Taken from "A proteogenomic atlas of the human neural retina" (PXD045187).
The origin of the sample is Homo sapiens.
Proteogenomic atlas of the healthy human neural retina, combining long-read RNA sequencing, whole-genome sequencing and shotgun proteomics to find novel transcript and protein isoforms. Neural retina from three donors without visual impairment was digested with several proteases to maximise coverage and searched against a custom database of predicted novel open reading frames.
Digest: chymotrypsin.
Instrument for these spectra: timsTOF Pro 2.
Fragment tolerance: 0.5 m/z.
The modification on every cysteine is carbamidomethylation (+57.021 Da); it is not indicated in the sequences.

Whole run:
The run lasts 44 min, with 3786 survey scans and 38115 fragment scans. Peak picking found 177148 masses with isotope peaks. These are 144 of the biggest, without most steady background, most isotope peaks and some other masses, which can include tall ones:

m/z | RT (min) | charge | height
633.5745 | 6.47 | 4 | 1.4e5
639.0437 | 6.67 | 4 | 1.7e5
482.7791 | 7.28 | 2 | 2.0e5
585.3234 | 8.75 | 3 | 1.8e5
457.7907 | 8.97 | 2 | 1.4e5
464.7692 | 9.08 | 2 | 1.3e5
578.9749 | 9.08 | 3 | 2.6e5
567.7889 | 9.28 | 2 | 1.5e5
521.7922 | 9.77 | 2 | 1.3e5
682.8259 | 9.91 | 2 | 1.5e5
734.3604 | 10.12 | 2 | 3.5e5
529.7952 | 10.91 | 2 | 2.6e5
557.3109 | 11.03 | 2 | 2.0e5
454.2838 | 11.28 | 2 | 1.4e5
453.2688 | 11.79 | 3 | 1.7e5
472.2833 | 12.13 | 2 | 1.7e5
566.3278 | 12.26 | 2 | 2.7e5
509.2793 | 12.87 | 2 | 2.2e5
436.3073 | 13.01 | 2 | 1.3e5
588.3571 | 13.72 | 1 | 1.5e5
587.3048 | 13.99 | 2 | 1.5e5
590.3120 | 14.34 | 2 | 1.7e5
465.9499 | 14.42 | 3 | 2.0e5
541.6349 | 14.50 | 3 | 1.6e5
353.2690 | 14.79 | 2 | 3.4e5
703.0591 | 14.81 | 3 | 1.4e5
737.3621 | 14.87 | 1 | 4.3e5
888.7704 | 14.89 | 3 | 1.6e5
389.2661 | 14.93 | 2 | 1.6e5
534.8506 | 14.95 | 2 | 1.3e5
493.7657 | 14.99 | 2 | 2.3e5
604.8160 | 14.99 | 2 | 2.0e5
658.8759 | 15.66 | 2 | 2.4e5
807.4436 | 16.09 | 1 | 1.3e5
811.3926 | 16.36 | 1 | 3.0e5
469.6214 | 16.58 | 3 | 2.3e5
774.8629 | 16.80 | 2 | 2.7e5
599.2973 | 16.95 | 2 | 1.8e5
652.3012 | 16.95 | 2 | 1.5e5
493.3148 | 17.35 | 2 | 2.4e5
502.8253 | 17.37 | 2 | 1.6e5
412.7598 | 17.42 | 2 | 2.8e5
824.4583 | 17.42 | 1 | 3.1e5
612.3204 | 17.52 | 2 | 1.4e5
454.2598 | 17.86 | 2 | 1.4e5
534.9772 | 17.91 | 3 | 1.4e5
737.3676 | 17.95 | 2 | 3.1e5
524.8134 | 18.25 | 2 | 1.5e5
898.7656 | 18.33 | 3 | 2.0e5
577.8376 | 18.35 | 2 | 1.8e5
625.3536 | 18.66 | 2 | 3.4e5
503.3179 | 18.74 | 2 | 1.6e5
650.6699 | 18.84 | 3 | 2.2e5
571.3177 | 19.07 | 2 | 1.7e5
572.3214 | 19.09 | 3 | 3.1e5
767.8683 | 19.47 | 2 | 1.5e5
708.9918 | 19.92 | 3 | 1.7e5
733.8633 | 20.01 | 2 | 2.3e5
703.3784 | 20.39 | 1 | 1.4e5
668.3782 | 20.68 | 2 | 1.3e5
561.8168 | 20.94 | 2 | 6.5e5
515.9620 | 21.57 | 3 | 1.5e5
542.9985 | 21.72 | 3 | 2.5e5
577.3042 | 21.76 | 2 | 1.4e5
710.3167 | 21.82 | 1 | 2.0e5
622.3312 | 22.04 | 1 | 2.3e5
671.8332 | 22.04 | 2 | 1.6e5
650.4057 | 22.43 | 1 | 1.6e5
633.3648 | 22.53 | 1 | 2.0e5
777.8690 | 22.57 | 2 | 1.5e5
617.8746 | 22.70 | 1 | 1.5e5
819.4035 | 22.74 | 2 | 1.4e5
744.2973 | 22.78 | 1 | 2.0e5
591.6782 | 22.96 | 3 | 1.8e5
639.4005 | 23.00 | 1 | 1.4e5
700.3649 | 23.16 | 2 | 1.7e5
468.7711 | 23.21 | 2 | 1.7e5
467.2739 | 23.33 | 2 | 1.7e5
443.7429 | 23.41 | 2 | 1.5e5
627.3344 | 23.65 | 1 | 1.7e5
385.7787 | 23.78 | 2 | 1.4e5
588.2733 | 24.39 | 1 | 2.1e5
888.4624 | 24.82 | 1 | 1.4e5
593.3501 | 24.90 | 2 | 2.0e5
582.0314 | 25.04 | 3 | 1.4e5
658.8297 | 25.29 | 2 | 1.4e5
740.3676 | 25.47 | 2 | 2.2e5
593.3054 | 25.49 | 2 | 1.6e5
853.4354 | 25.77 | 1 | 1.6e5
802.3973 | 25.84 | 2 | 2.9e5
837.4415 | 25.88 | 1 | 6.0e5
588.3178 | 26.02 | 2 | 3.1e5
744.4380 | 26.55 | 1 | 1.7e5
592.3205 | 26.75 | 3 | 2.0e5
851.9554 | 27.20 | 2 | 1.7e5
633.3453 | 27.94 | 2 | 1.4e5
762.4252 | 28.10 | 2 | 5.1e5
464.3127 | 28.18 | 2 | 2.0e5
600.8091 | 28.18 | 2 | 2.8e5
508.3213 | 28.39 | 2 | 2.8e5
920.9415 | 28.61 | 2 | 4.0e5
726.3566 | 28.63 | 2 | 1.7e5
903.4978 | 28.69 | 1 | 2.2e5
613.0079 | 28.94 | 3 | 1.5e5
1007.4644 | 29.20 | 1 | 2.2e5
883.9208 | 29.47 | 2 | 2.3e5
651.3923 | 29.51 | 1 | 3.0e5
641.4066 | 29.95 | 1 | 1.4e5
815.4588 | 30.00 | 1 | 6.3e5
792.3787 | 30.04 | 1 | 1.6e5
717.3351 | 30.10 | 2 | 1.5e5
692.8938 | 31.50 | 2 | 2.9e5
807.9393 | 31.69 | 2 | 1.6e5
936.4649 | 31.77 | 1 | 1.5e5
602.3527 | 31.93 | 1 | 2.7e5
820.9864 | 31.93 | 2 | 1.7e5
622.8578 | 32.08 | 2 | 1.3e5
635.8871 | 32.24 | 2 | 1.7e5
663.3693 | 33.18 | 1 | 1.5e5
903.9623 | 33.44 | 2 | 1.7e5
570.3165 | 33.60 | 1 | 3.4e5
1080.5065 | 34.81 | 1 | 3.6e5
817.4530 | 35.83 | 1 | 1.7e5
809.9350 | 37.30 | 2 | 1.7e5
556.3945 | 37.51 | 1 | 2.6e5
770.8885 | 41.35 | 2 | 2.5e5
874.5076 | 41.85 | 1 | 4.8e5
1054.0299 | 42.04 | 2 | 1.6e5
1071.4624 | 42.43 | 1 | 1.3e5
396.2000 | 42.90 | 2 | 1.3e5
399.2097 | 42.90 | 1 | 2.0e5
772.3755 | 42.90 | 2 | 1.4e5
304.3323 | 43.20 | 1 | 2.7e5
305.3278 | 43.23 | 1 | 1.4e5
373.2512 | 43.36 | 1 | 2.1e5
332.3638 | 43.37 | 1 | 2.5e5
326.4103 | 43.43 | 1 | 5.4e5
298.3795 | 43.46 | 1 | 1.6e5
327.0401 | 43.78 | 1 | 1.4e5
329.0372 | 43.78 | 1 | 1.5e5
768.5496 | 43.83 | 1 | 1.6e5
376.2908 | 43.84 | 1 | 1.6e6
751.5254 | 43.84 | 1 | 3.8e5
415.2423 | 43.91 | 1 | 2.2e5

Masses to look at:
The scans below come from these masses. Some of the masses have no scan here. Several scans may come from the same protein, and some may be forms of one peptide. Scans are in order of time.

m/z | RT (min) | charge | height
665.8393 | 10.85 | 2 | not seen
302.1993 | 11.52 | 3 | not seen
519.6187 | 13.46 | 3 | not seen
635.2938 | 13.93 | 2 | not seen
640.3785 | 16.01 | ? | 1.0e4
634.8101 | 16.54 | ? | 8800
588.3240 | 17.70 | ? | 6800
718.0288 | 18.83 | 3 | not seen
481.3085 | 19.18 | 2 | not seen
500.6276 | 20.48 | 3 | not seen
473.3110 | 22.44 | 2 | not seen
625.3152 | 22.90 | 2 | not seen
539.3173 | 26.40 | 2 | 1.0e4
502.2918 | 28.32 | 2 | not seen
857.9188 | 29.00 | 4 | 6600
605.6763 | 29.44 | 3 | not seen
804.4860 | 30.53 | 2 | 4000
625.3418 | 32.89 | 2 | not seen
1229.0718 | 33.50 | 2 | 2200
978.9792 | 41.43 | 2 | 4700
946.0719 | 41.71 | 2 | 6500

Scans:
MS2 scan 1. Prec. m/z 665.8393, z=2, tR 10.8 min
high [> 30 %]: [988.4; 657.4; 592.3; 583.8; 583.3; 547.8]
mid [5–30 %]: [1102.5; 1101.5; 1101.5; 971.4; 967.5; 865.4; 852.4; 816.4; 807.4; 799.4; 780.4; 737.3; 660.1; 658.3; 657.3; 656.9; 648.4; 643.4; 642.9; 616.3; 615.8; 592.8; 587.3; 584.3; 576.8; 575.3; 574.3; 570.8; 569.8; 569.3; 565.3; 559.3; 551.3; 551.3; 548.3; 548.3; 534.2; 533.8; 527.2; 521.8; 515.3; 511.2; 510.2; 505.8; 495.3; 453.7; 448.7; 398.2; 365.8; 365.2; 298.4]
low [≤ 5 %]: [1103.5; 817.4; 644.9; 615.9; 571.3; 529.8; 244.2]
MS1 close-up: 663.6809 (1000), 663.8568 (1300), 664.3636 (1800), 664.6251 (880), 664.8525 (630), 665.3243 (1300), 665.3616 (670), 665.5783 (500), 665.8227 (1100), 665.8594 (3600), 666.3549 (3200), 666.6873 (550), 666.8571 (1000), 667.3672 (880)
Fragment annotation:
y3	365.2
y5	551.3
y7	816.4
y9	988.4
y10	1101.5
b5	515.3
b6	643.4
b7	780.4
b10++	547.8
b11++	583.3
y5-NH3	534.2
y7-NH3	799.4
y9-NH3	971.4
precursor-H2O++	656.9
Top candidate: TKLGDQHADKAF
Probability correct: 0.99
From: Amphiphysin (AMPH, P49418)

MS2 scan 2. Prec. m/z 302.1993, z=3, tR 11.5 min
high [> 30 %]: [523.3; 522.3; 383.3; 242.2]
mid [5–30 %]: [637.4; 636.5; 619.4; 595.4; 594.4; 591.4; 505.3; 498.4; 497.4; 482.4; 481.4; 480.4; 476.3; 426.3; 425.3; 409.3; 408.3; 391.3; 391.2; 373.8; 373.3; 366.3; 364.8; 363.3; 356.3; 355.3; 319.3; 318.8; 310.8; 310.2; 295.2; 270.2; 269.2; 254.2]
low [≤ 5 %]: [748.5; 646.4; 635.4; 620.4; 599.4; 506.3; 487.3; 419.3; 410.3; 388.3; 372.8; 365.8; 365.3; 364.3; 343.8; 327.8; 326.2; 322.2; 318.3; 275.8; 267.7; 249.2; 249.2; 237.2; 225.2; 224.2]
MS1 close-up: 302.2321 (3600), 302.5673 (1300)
Fragment annotation:
y2	269.2
y3	425.3
y4	522.3
y5	635.4
y5++	318.3
y6	748.5
b2	270.2
b3	383.3
b4	480.4
b5	636.5
y3-NH3	408.3
y4-NH3	505.3
b3-H2O	365.3
b5-NH3	619.4
a2	242.2
a3	355.3
y3 iso1	426.3
y4-NH3 iso1	506.3
y4 iso1	523.3
b5-NH3 iso1	620.4
b5 iso1	637.4
Top candidate: RIIPRHL
Probability correct: 0.99
From: Histone H2A.J (H2AJ, Q9BTM1) (or a close relative)

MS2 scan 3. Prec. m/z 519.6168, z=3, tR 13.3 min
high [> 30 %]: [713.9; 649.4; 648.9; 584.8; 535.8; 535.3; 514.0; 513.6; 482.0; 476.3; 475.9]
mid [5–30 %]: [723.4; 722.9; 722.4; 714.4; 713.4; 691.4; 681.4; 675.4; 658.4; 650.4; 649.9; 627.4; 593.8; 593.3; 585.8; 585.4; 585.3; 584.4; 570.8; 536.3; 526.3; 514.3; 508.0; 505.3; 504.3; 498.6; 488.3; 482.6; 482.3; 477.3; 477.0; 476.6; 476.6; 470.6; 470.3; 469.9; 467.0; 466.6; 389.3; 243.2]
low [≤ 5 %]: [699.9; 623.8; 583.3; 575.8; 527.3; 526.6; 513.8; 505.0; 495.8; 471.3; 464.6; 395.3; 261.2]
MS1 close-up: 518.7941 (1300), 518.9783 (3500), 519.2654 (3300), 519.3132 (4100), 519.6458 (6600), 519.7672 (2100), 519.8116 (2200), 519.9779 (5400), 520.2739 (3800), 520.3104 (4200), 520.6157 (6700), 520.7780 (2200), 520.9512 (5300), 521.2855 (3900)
Fragment annotation: none made
Top candidate: no reliable match

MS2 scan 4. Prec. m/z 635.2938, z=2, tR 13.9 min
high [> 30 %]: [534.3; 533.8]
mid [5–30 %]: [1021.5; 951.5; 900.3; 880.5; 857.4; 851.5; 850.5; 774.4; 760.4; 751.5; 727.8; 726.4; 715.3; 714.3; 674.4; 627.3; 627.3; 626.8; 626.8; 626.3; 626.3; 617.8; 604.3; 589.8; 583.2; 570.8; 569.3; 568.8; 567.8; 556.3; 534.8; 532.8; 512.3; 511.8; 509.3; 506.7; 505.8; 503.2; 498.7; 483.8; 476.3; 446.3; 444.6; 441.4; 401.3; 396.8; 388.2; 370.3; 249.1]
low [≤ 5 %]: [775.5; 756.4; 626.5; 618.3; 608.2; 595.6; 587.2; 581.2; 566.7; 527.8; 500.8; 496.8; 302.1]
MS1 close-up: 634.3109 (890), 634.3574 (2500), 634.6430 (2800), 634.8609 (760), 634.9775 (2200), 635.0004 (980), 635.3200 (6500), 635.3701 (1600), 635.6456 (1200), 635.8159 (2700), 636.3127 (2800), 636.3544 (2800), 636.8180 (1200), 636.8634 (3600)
Fragment annotation:
y2	249.1
y6	583.2
y7	714.3
y9	900.3
b3	370.3
b4	441.4
b5	556.3
b7	850.5
b10	1021.5
b11++	568.8
precursor-H2O++	626.3
Top candidate: KKLADMYGGGDD
Probability correct: 0.90
From: Cadherin-2 (CDH2, P19022)

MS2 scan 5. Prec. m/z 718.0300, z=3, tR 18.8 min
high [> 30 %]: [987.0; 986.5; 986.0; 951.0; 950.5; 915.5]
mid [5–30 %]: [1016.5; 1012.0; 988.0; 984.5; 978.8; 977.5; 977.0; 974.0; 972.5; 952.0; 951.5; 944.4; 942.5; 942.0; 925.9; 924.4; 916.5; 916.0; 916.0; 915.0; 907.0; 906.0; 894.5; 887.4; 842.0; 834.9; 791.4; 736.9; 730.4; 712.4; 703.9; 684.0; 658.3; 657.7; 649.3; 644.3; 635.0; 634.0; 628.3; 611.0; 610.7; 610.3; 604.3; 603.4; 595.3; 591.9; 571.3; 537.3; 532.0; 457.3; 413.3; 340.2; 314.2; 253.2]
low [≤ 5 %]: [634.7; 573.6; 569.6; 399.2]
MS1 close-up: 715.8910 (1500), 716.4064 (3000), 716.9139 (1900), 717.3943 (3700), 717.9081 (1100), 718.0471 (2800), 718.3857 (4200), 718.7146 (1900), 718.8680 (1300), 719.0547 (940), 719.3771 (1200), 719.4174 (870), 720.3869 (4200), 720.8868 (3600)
Fragment annotation:
y2	253.2
y15++	791.4
y16++	834.9
y19++	984.5
b3	314.2
b4	413.3
b6	571.3
b7	628.3
b18++	915.5
b18+++	610.7
b19++	951.0
b20++	986.0
b20-H2O++	977.0
b13++ or b20+++	657.7
b19-NH3++ or b19-H2O++	942.0
precursor-H2O+++	712.4
Top candidate: LAEVASGEKKNSVVEASEAAY
Probability correct: 0.99
From: 14-3-3 protein eta (YWHAH, Q04917)

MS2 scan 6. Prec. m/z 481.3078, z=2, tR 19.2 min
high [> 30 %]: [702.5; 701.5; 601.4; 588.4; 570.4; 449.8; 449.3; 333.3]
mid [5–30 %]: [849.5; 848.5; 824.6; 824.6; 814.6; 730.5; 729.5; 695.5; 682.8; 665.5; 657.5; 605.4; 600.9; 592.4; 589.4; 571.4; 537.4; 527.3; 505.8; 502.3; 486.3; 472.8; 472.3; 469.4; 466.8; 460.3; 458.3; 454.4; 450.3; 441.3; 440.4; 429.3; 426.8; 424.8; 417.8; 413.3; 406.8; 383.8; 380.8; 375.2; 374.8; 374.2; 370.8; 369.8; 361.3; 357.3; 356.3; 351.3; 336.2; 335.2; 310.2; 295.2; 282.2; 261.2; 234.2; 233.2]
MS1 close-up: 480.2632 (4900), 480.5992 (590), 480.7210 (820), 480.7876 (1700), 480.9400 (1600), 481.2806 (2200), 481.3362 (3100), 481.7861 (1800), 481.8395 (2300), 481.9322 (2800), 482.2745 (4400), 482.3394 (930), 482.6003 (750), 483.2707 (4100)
Fragment annotation:
y3	361.3
y4	460.3
y5	588.4
y6	701.5
y6++	351.3
y7	814.6
b2	261.2
b3	374.2
b4	502.3
b5	601.4
b6	729.5
b3-H2O	356.3
y2 or a2	233.2
precursor-H2O++	472.3
y5 iso1	589.4
y6 iso1	702.5
Top candidate: M(ox)LIKVKTL
Probability correct: 0.99
From: Ubiquitin-like protein NEDD8 (NEDD8, Q15843)

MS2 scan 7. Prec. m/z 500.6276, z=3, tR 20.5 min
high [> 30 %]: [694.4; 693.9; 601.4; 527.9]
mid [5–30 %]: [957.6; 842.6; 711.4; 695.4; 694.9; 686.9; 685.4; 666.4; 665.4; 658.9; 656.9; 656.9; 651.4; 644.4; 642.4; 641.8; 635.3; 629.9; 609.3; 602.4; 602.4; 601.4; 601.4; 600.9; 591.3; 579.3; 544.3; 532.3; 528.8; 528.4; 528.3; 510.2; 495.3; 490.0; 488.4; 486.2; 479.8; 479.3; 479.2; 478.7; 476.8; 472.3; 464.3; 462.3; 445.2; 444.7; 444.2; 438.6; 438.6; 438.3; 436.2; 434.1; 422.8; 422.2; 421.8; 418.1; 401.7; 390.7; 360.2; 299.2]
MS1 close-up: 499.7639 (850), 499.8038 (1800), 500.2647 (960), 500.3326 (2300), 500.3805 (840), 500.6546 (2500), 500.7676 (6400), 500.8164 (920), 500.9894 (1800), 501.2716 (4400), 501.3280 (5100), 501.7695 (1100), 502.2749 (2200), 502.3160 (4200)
Fragment annotation:
y5	601.4
y7	842.6
y7++	421.8
y8	957.6
y8++	479.2
y9++	527.9
y11++	665.4
y12++	693.9
b3	299.2
b10+++	390.7
b11++	641.8
Top candidate: LGQFPDIKNRIAK
Probability correct: 0.99
From: Amphiphysin (AMPH, P49418)

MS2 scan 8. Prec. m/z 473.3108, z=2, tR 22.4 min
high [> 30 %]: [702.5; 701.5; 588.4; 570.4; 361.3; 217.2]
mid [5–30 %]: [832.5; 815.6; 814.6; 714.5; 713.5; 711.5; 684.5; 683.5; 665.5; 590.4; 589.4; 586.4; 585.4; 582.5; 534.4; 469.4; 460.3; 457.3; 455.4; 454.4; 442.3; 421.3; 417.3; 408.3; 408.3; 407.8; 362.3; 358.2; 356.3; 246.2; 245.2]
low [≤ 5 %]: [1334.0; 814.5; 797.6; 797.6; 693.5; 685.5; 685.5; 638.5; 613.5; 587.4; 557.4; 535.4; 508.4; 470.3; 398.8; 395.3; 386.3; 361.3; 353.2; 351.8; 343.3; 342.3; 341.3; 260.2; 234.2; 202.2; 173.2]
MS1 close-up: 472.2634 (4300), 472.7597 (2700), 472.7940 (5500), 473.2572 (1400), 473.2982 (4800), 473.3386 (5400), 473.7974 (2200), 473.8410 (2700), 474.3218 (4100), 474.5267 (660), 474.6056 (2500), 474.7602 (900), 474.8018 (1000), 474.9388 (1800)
Compared with scan 6, the neutral mass is about 15.99 Da lighter. Recurring here: scan 6's y3, y4, y5 and y6. Shifted by that mass: scan 6's b2 to 245.2, b3 to 358.2, b5 to 585.4, b6 to 713.5.
Fragment annotation:
y3	361.3
y4	460.3
y5	588.4
y6	701.5
b2	245.2
b3	358.2
b5	585.4
b6	713.5
y3-H2O	343.3
y4-H2O	442.3
y5-H2O	570.4
y6-H2O	683.5
y6-H2O++	342.3
b4-NH3	469.4
a2	217.2
a5	557.4
y7++ or b7++	407.8
y7 or b7	814.6
y3 iso1	362.3
b4-NH3 iso1	470.3
b5 iso1	586.4
y5 iso1	589.4
y6 iso1	702.5
Top candidate: MLIKVKTL
Probability correct: 0.99
From: Ubiquitin-like protein NEDD8 (NEDD8, Q15843)

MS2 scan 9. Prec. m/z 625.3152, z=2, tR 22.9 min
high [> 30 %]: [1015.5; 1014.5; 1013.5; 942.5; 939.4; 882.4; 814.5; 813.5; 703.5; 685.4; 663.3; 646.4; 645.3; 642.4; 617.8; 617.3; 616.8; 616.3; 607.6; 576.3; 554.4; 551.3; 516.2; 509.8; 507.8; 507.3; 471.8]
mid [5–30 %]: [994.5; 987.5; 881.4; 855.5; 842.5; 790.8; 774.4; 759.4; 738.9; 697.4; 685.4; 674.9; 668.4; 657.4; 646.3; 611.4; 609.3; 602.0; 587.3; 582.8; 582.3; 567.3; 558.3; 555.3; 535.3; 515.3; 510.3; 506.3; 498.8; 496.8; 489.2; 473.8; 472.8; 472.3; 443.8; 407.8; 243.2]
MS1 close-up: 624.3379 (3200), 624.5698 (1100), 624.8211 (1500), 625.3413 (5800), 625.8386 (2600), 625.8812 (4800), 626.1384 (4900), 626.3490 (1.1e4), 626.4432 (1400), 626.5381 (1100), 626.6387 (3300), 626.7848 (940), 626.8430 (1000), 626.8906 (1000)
Fragment annotation:
y8	881.4
y9	994.5
b6	554.4
b7	685.4
b8	813.5
b9	942.5
b9++	471.8
b10	1013.5
b10++	507.3
b7-NH3	668.4
a7	657.4
precursor-H2O++	616.3
b8 iso1	814.5
b10 iso1	1014.5
Top candidate: LAAIKGMQEASM
Probability correct: 0.99
From: Amphiphysin (AMPH, P49418)

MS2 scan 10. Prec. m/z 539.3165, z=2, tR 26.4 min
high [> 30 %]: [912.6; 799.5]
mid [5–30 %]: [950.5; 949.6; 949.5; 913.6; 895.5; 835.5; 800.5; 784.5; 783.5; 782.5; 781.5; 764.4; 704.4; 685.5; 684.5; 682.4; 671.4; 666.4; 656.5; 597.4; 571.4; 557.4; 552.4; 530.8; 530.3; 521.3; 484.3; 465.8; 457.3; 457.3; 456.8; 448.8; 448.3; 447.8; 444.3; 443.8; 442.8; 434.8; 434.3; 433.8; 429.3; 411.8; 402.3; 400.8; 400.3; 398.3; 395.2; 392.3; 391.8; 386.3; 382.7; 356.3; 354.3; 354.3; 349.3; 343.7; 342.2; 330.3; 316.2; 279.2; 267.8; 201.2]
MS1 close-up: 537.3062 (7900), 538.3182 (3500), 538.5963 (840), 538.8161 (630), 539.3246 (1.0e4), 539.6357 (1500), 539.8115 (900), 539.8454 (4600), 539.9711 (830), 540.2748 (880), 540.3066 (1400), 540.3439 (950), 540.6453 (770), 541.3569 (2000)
Fragment annotation:
y2	279.2
y7	835.5
y8	949.5
b3	356.3
b4	484.3
b5	571.4
b6	684.5
b7	799.5
b7++	400.3
b8	912.6
b8++	456.8
y6-H2O	704.4
b6-H2O	666.4
b7-H2O	781.5
b7-NH3	782.5
b8-NH3	895.5
a6	656.5
precursor-H2O++	530.3
b7-NH3 iso1	783.5
b7 iso1	800.5
b8 iso1	913.6
Top candidate: KNLKSLDLF
Probability correct: 0.99
From: Acidic leucine-rich nuclear phosphoprotein 32 family member E (ANP32E, Q9BTT0)

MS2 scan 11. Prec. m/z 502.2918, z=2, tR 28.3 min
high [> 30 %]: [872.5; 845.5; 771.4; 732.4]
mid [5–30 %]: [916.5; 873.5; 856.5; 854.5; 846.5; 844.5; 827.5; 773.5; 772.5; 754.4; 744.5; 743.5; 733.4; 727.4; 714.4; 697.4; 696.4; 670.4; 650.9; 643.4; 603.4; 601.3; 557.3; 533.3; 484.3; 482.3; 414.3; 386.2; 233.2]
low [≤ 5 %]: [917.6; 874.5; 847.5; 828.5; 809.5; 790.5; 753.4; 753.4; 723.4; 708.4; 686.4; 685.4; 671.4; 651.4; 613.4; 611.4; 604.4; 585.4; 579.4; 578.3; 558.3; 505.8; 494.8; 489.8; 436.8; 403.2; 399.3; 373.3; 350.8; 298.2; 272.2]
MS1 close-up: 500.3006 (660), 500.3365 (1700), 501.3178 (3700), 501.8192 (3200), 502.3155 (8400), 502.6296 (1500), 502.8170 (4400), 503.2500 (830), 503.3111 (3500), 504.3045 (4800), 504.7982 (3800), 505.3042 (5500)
Fragment annotation:
y2	233.2
y5	603.4
y6	732.4
y7	845.5
y8	916.5
b3	272.2
b5	557.3
b6	670.4
b7	771.4
b8	872.5
y5-H2O	585.4
y6-H2O	714.4
y7-H2O	827.5
b7-H2O	753.4
b7-NH3	754.4
b8-H2O	854.5
a7	743.5
a8	844.5
y5 iso1	604.4
b6 iso1	671.4
y6 iso1	733.4
b7 iso1	772.5
y7 iso1	846.5
b8 iso1	873.5
Top candidate: SALERLTTL
Probability correct: 0.99
From: Spectrin beta chain, non-erythrocytic 1 (SPTBN1, Q01082)

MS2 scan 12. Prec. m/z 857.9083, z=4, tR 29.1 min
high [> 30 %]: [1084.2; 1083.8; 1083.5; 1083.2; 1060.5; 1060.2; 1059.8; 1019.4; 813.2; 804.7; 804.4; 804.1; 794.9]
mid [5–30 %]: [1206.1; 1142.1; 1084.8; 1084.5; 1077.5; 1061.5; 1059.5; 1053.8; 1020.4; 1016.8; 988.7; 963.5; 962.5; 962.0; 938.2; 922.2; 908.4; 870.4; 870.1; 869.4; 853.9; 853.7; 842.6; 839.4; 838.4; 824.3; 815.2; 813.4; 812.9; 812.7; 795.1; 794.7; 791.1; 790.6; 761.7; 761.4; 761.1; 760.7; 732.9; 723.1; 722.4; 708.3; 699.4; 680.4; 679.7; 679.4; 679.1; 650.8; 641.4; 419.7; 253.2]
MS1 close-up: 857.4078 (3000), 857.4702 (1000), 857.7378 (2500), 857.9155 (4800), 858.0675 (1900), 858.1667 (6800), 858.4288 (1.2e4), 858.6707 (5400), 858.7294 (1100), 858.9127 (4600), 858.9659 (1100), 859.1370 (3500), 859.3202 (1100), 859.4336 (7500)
Fragment annotation:
y2	253.2
y6	708.3
y8	922.2
y9	1019.4
b13++	699.4
b22++	1206.1
b22+++	804.4
b29+++	1059.8
b30+++	1083.5
precursor-H2O++++	853.7
y9 iso1	1020.4
Top candidate: VKKDQLGKNEEGAPQEGILEDMPVDPDNEAY
Probability correct: 0.90
From: Alpha-synuclein (SNCA, P37840)

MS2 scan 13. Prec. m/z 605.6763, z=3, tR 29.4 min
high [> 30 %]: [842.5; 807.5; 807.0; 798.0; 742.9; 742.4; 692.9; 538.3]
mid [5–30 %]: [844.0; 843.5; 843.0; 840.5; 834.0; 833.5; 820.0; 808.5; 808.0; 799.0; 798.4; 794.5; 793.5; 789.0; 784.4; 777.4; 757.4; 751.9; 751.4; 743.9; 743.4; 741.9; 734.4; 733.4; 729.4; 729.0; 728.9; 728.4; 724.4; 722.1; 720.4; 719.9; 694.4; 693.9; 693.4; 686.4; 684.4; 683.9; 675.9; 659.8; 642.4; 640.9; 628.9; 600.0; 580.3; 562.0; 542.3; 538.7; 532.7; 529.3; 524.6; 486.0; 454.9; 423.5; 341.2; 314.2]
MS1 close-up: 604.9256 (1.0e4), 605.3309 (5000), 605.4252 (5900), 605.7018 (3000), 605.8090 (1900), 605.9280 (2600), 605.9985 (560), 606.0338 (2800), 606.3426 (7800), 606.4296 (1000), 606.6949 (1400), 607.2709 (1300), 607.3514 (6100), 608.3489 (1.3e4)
Fragment annotation:
y15++	794.5
b3	341.2
b8	840.5
b10++	542.3
b12++	642.4
b13++	692.9
b14++	742.4
b15++	807.0
b15+++	538.3
b16++	842.5
y3-H2O	314.2
b15-H2O++	798.0
Top candidate: LNLSGNKIKDLSTVEAL
Probability correct: 0.99
From: Acidic leucine-rich nuclear phosphoprotein 32 family member E (ANP32E, Q9BTT0)

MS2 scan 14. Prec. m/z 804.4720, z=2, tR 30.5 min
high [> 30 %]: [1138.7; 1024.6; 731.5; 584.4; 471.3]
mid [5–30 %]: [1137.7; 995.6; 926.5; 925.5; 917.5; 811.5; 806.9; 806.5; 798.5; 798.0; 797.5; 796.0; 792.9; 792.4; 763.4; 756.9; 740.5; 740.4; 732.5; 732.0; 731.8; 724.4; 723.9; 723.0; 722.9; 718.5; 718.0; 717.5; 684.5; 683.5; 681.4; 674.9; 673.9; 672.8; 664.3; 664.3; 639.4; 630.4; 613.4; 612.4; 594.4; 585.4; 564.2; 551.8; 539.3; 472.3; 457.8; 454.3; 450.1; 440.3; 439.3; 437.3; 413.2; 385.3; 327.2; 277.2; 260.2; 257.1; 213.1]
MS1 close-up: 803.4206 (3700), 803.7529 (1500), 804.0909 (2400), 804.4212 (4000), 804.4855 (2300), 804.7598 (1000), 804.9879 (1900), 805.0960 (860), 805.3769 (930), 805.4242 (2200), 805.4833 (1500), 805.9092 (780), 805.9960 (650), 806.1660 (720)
Fragment annotation:
y2	260.2
y4	471.3
y5	584.4
y7	740.4
y8	797.5
y9	925.5
b6	612.4
b8	811.5
b11	1024.6
b12	1137.7
b14++	674.9
b15++	731.5
y4-NH3	454.3
b6-H2O	594.4
y6 or b7	683.5
y4 iso1	472.3
y5 iso1	585.4
b6 iso1	613.4
y9 iso1	926.5
Top candidate: LGKVTIAQGGVLPNIQ
Probability correct: 0.99
From: Histone H2A.J (H2AJ, Q9BTM1) (or a close relative)

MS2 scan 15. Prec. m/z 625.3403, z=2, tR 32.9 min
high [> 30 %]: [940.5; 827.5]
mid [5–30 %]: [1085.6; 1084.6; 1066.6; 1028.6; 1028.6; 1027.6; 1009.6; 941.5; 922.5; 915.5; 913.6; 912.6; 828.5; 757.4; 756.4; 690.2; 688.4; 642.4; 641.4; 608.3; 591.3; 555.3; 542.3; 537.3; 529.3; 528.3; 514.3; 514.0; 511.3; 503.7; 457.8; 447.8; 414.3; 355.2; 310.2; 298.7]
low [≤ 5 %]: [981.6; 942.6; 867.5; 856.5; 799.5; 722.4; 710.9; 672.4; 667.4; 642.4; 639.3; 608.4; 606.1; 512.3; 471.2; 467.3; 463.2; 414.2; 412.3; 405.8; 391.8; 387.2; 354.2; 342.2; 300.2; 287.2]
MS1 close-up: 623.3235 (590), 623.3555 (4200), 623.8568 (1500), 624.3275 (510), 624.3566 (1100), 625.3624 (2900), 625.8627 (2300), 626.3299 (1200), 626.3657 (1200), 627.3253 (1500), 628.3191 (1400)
Fragment annotation:
y3	310.2
y7	722.4
b4	414.3
b5	528.3
b6	641.4
b7	756.4
b8	827.5
b9	940.5
b10	1027.6
b11	1084.6
y6-H2O	591.3
b5-NH3	511.3
b9-H2O	922.5
b10-H2O	1009.6
b11-H2O	1066.6
a8	799.5
a9	912.6
b6 iso1	642.4
b7 iso1	757.4
b8 iso1	828.5
b9 iso1	941.5
b10 iso1	1028.6
b11 iso1	1085.6
Top candidate: KATINIDAISGF
Probability correct: 0.99
From: Fas apoptotic inhibitory molecule 1 (FAIM, Q9NVQ4)

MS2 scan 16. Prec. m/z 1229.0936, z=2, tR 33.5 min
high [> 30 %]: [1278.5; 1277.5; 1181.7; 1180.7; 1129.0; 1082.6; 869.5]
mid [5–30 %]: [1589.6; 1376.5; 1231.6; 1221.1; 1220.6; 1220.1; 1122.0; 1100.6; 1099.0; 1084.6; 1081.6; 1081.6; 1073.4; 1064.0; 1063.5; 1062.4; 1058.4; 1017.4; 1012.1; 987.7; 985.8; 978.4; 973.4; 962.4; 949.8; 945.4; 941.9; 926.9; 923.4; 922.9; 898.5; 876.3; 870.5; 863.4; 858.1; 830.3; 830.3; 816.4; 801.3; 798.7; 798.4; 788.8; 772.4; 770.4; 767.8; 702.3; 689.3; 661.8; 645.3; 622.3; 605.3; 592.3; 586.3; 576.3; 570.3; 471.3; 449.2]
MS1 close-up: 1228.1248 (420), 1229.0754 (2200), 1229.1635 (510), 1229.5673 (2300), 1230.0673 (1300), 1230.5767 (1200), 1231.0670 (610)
Fragment annotation:
y5	576.3
y9	978.4
y12	1277.5
y13	1376.5
y21++	1122.0
b7	770.4
b8	869.5
b10	1081.6
b11	1180.7
a4	471.3
precursor-H2O++	1220.1
b8 iso1	870.5
b11 iso1	1181.7
y12 iso1	1278.5
Top candidate: TLQRGDVVLVVPSDSEADQDAGW
Probability correct: 0.99
From: Amphiphysin (AMPH, P49418)

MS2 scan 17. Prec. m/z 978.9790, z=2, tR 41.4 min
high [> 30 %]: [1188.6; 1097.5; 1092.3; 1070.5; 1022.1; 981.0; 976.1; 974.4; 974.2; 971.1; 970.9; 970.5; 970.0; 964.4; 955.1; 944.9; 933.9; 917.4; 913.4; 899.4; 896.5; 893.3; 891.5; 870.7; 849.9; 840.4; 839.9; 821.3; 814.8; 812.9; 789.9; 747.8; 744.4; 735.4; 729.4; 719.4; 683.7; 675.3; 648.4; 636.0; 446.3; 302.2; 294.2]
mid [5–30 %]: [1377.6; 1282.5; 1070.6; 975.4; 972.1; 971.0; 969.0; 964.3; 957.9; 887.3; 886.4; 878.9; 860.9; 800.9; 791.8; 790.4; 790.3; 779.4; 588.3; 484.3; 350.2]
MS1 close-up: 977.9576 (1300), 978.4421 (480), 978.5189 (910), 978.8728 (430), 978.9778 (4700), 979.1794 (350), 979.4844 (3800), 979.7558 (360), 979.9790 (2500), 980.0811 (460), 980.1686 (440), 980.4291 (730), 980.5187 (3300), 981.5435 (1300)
Fragment annotation: none made
Top candidate: unidentified

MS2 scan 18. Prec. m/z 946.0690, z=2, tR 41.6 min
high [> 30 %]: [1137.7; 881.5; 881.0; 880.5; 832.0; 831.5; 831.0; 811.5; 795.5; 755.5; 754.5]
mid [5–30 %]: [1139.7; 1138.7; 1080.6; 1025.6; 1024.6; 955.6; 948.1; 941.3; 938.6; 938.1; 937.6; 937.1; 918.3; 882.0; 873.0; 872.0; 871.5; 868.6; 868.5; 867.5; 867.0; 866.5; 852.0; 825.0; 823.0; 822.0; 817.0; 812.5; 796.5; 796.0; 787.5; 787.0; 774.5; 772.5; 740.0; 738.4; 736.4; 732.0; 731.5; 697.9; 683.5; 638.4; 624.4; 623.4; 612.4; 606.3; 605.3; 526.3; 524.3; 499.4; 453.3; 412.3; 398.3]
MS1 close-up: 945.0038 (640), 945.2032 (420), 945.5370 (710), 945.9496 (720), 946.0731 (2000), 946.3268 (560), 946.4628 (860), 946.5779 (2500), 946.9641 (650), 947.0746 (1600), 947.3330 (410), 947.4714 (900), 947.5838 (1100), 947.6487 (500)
Compared with scan 14, the neutral mass is about 283.19 Da heavier. Recurring here: that scan's b6, b8, b11, b12 and b15++. Moved by the same mass: scan 14's y4 to 754.5 (y7 here), y5 to 867.5 (y8 here), y8 to 1080.6 (y11 here).
Fragment annotation:
y7	754.5
y8	867.5
y11	1080.6
b4	398.3
b5	499.4
b6	612.4
b7	683.5
b8	811.5
b11	1024.6
b12	1137.7
b15++	731.5
b16++	795.5
b17++	831.0
y4-H2O	412.3
y5-NH3	526.3
y7-H2O	736.4
y17-H2O++	852.0
b18++ or y18-H2O++	880.5
precursor-H2O++	937.1
y7 iso1	755.5
b8 iso1	812.5
b12 iso1	1138.7
Top candidate: LGKVTIAQGGVLPNIQAVL
Probability correct: 0.99
From: Histone H2A.J (H2AJ, Q9BTM1) (or a close relative)

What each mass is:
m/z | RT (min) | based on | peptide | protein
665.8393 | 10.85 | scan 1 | TKLGDQHADKAF | AMPH
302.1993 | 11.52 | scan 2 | RIIPRHL | H2AJ (or a close relative)
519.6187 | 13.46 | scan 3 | unknown | -
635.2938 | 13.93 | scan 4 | KKLADMYGGGDD | CDH2
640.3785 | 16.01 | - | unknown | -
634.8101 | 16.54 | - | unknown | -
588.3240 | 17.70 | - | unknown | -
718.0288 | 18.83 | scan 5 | LAEVASGEKKNSVVEASEAAY | YWHAH
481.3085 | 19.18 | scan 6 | M(ox)LIKVKTL | NEDD8
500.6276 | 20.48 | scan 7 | LGQFPDIKNRIAK | AMPH
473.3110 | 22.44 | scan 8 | MLIKVKTL | NEDD8
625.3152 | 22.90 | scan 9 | LAAIKGMQEASM | AMPH
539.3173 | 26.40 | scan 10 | KNLKSLDLF | ANP32E
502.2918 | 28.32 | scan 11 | SALERLTTL | SPTBN1
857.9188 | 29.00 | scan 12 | VKKDQLGKNEEGAPQEGILEDMPVDPDNEAY | SNCA
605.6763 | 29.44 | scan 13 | LNLSGNKIKDLSTVEAL | ANP32E
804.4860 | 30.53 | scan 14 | LGKVTIAQGGVLPNIQ | H2AJ (or a close relative)
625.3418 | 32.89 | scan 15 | KATINIDAISGF | FAIM
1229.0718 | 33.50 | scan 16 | TLQRGDVVLVVPSDSEADQDAGW | AMPH
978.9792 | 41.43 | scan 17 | unknown | -
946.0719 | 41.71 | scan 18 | LGKVTIAQGGVLPNIQAVL | H2AJ (or a close relative)

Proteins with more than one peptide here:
- Scans 1, 7, 9 and 16: 4 peptides of Amphiphysin (AMPH, P49418). These scans cover residues 64-75, 125-137, 232-243 and 642-664 of its 695 residues.
- Scans 2, 14 and 18: 3 peptides of Histone H2A.J (H2AJ, Q9BTM1). These scans cover residues 78-84 and 98-116 of its 129 residues. Each could also come from a close relative.
- Scans 10 and 13: 2 peptides of Acidic leucine-rich nuclear phosphoprotein 32 family member E (ANP32E, Q9BTT0). These scans cover residues 93-109 and 113-121 of its 268 residues.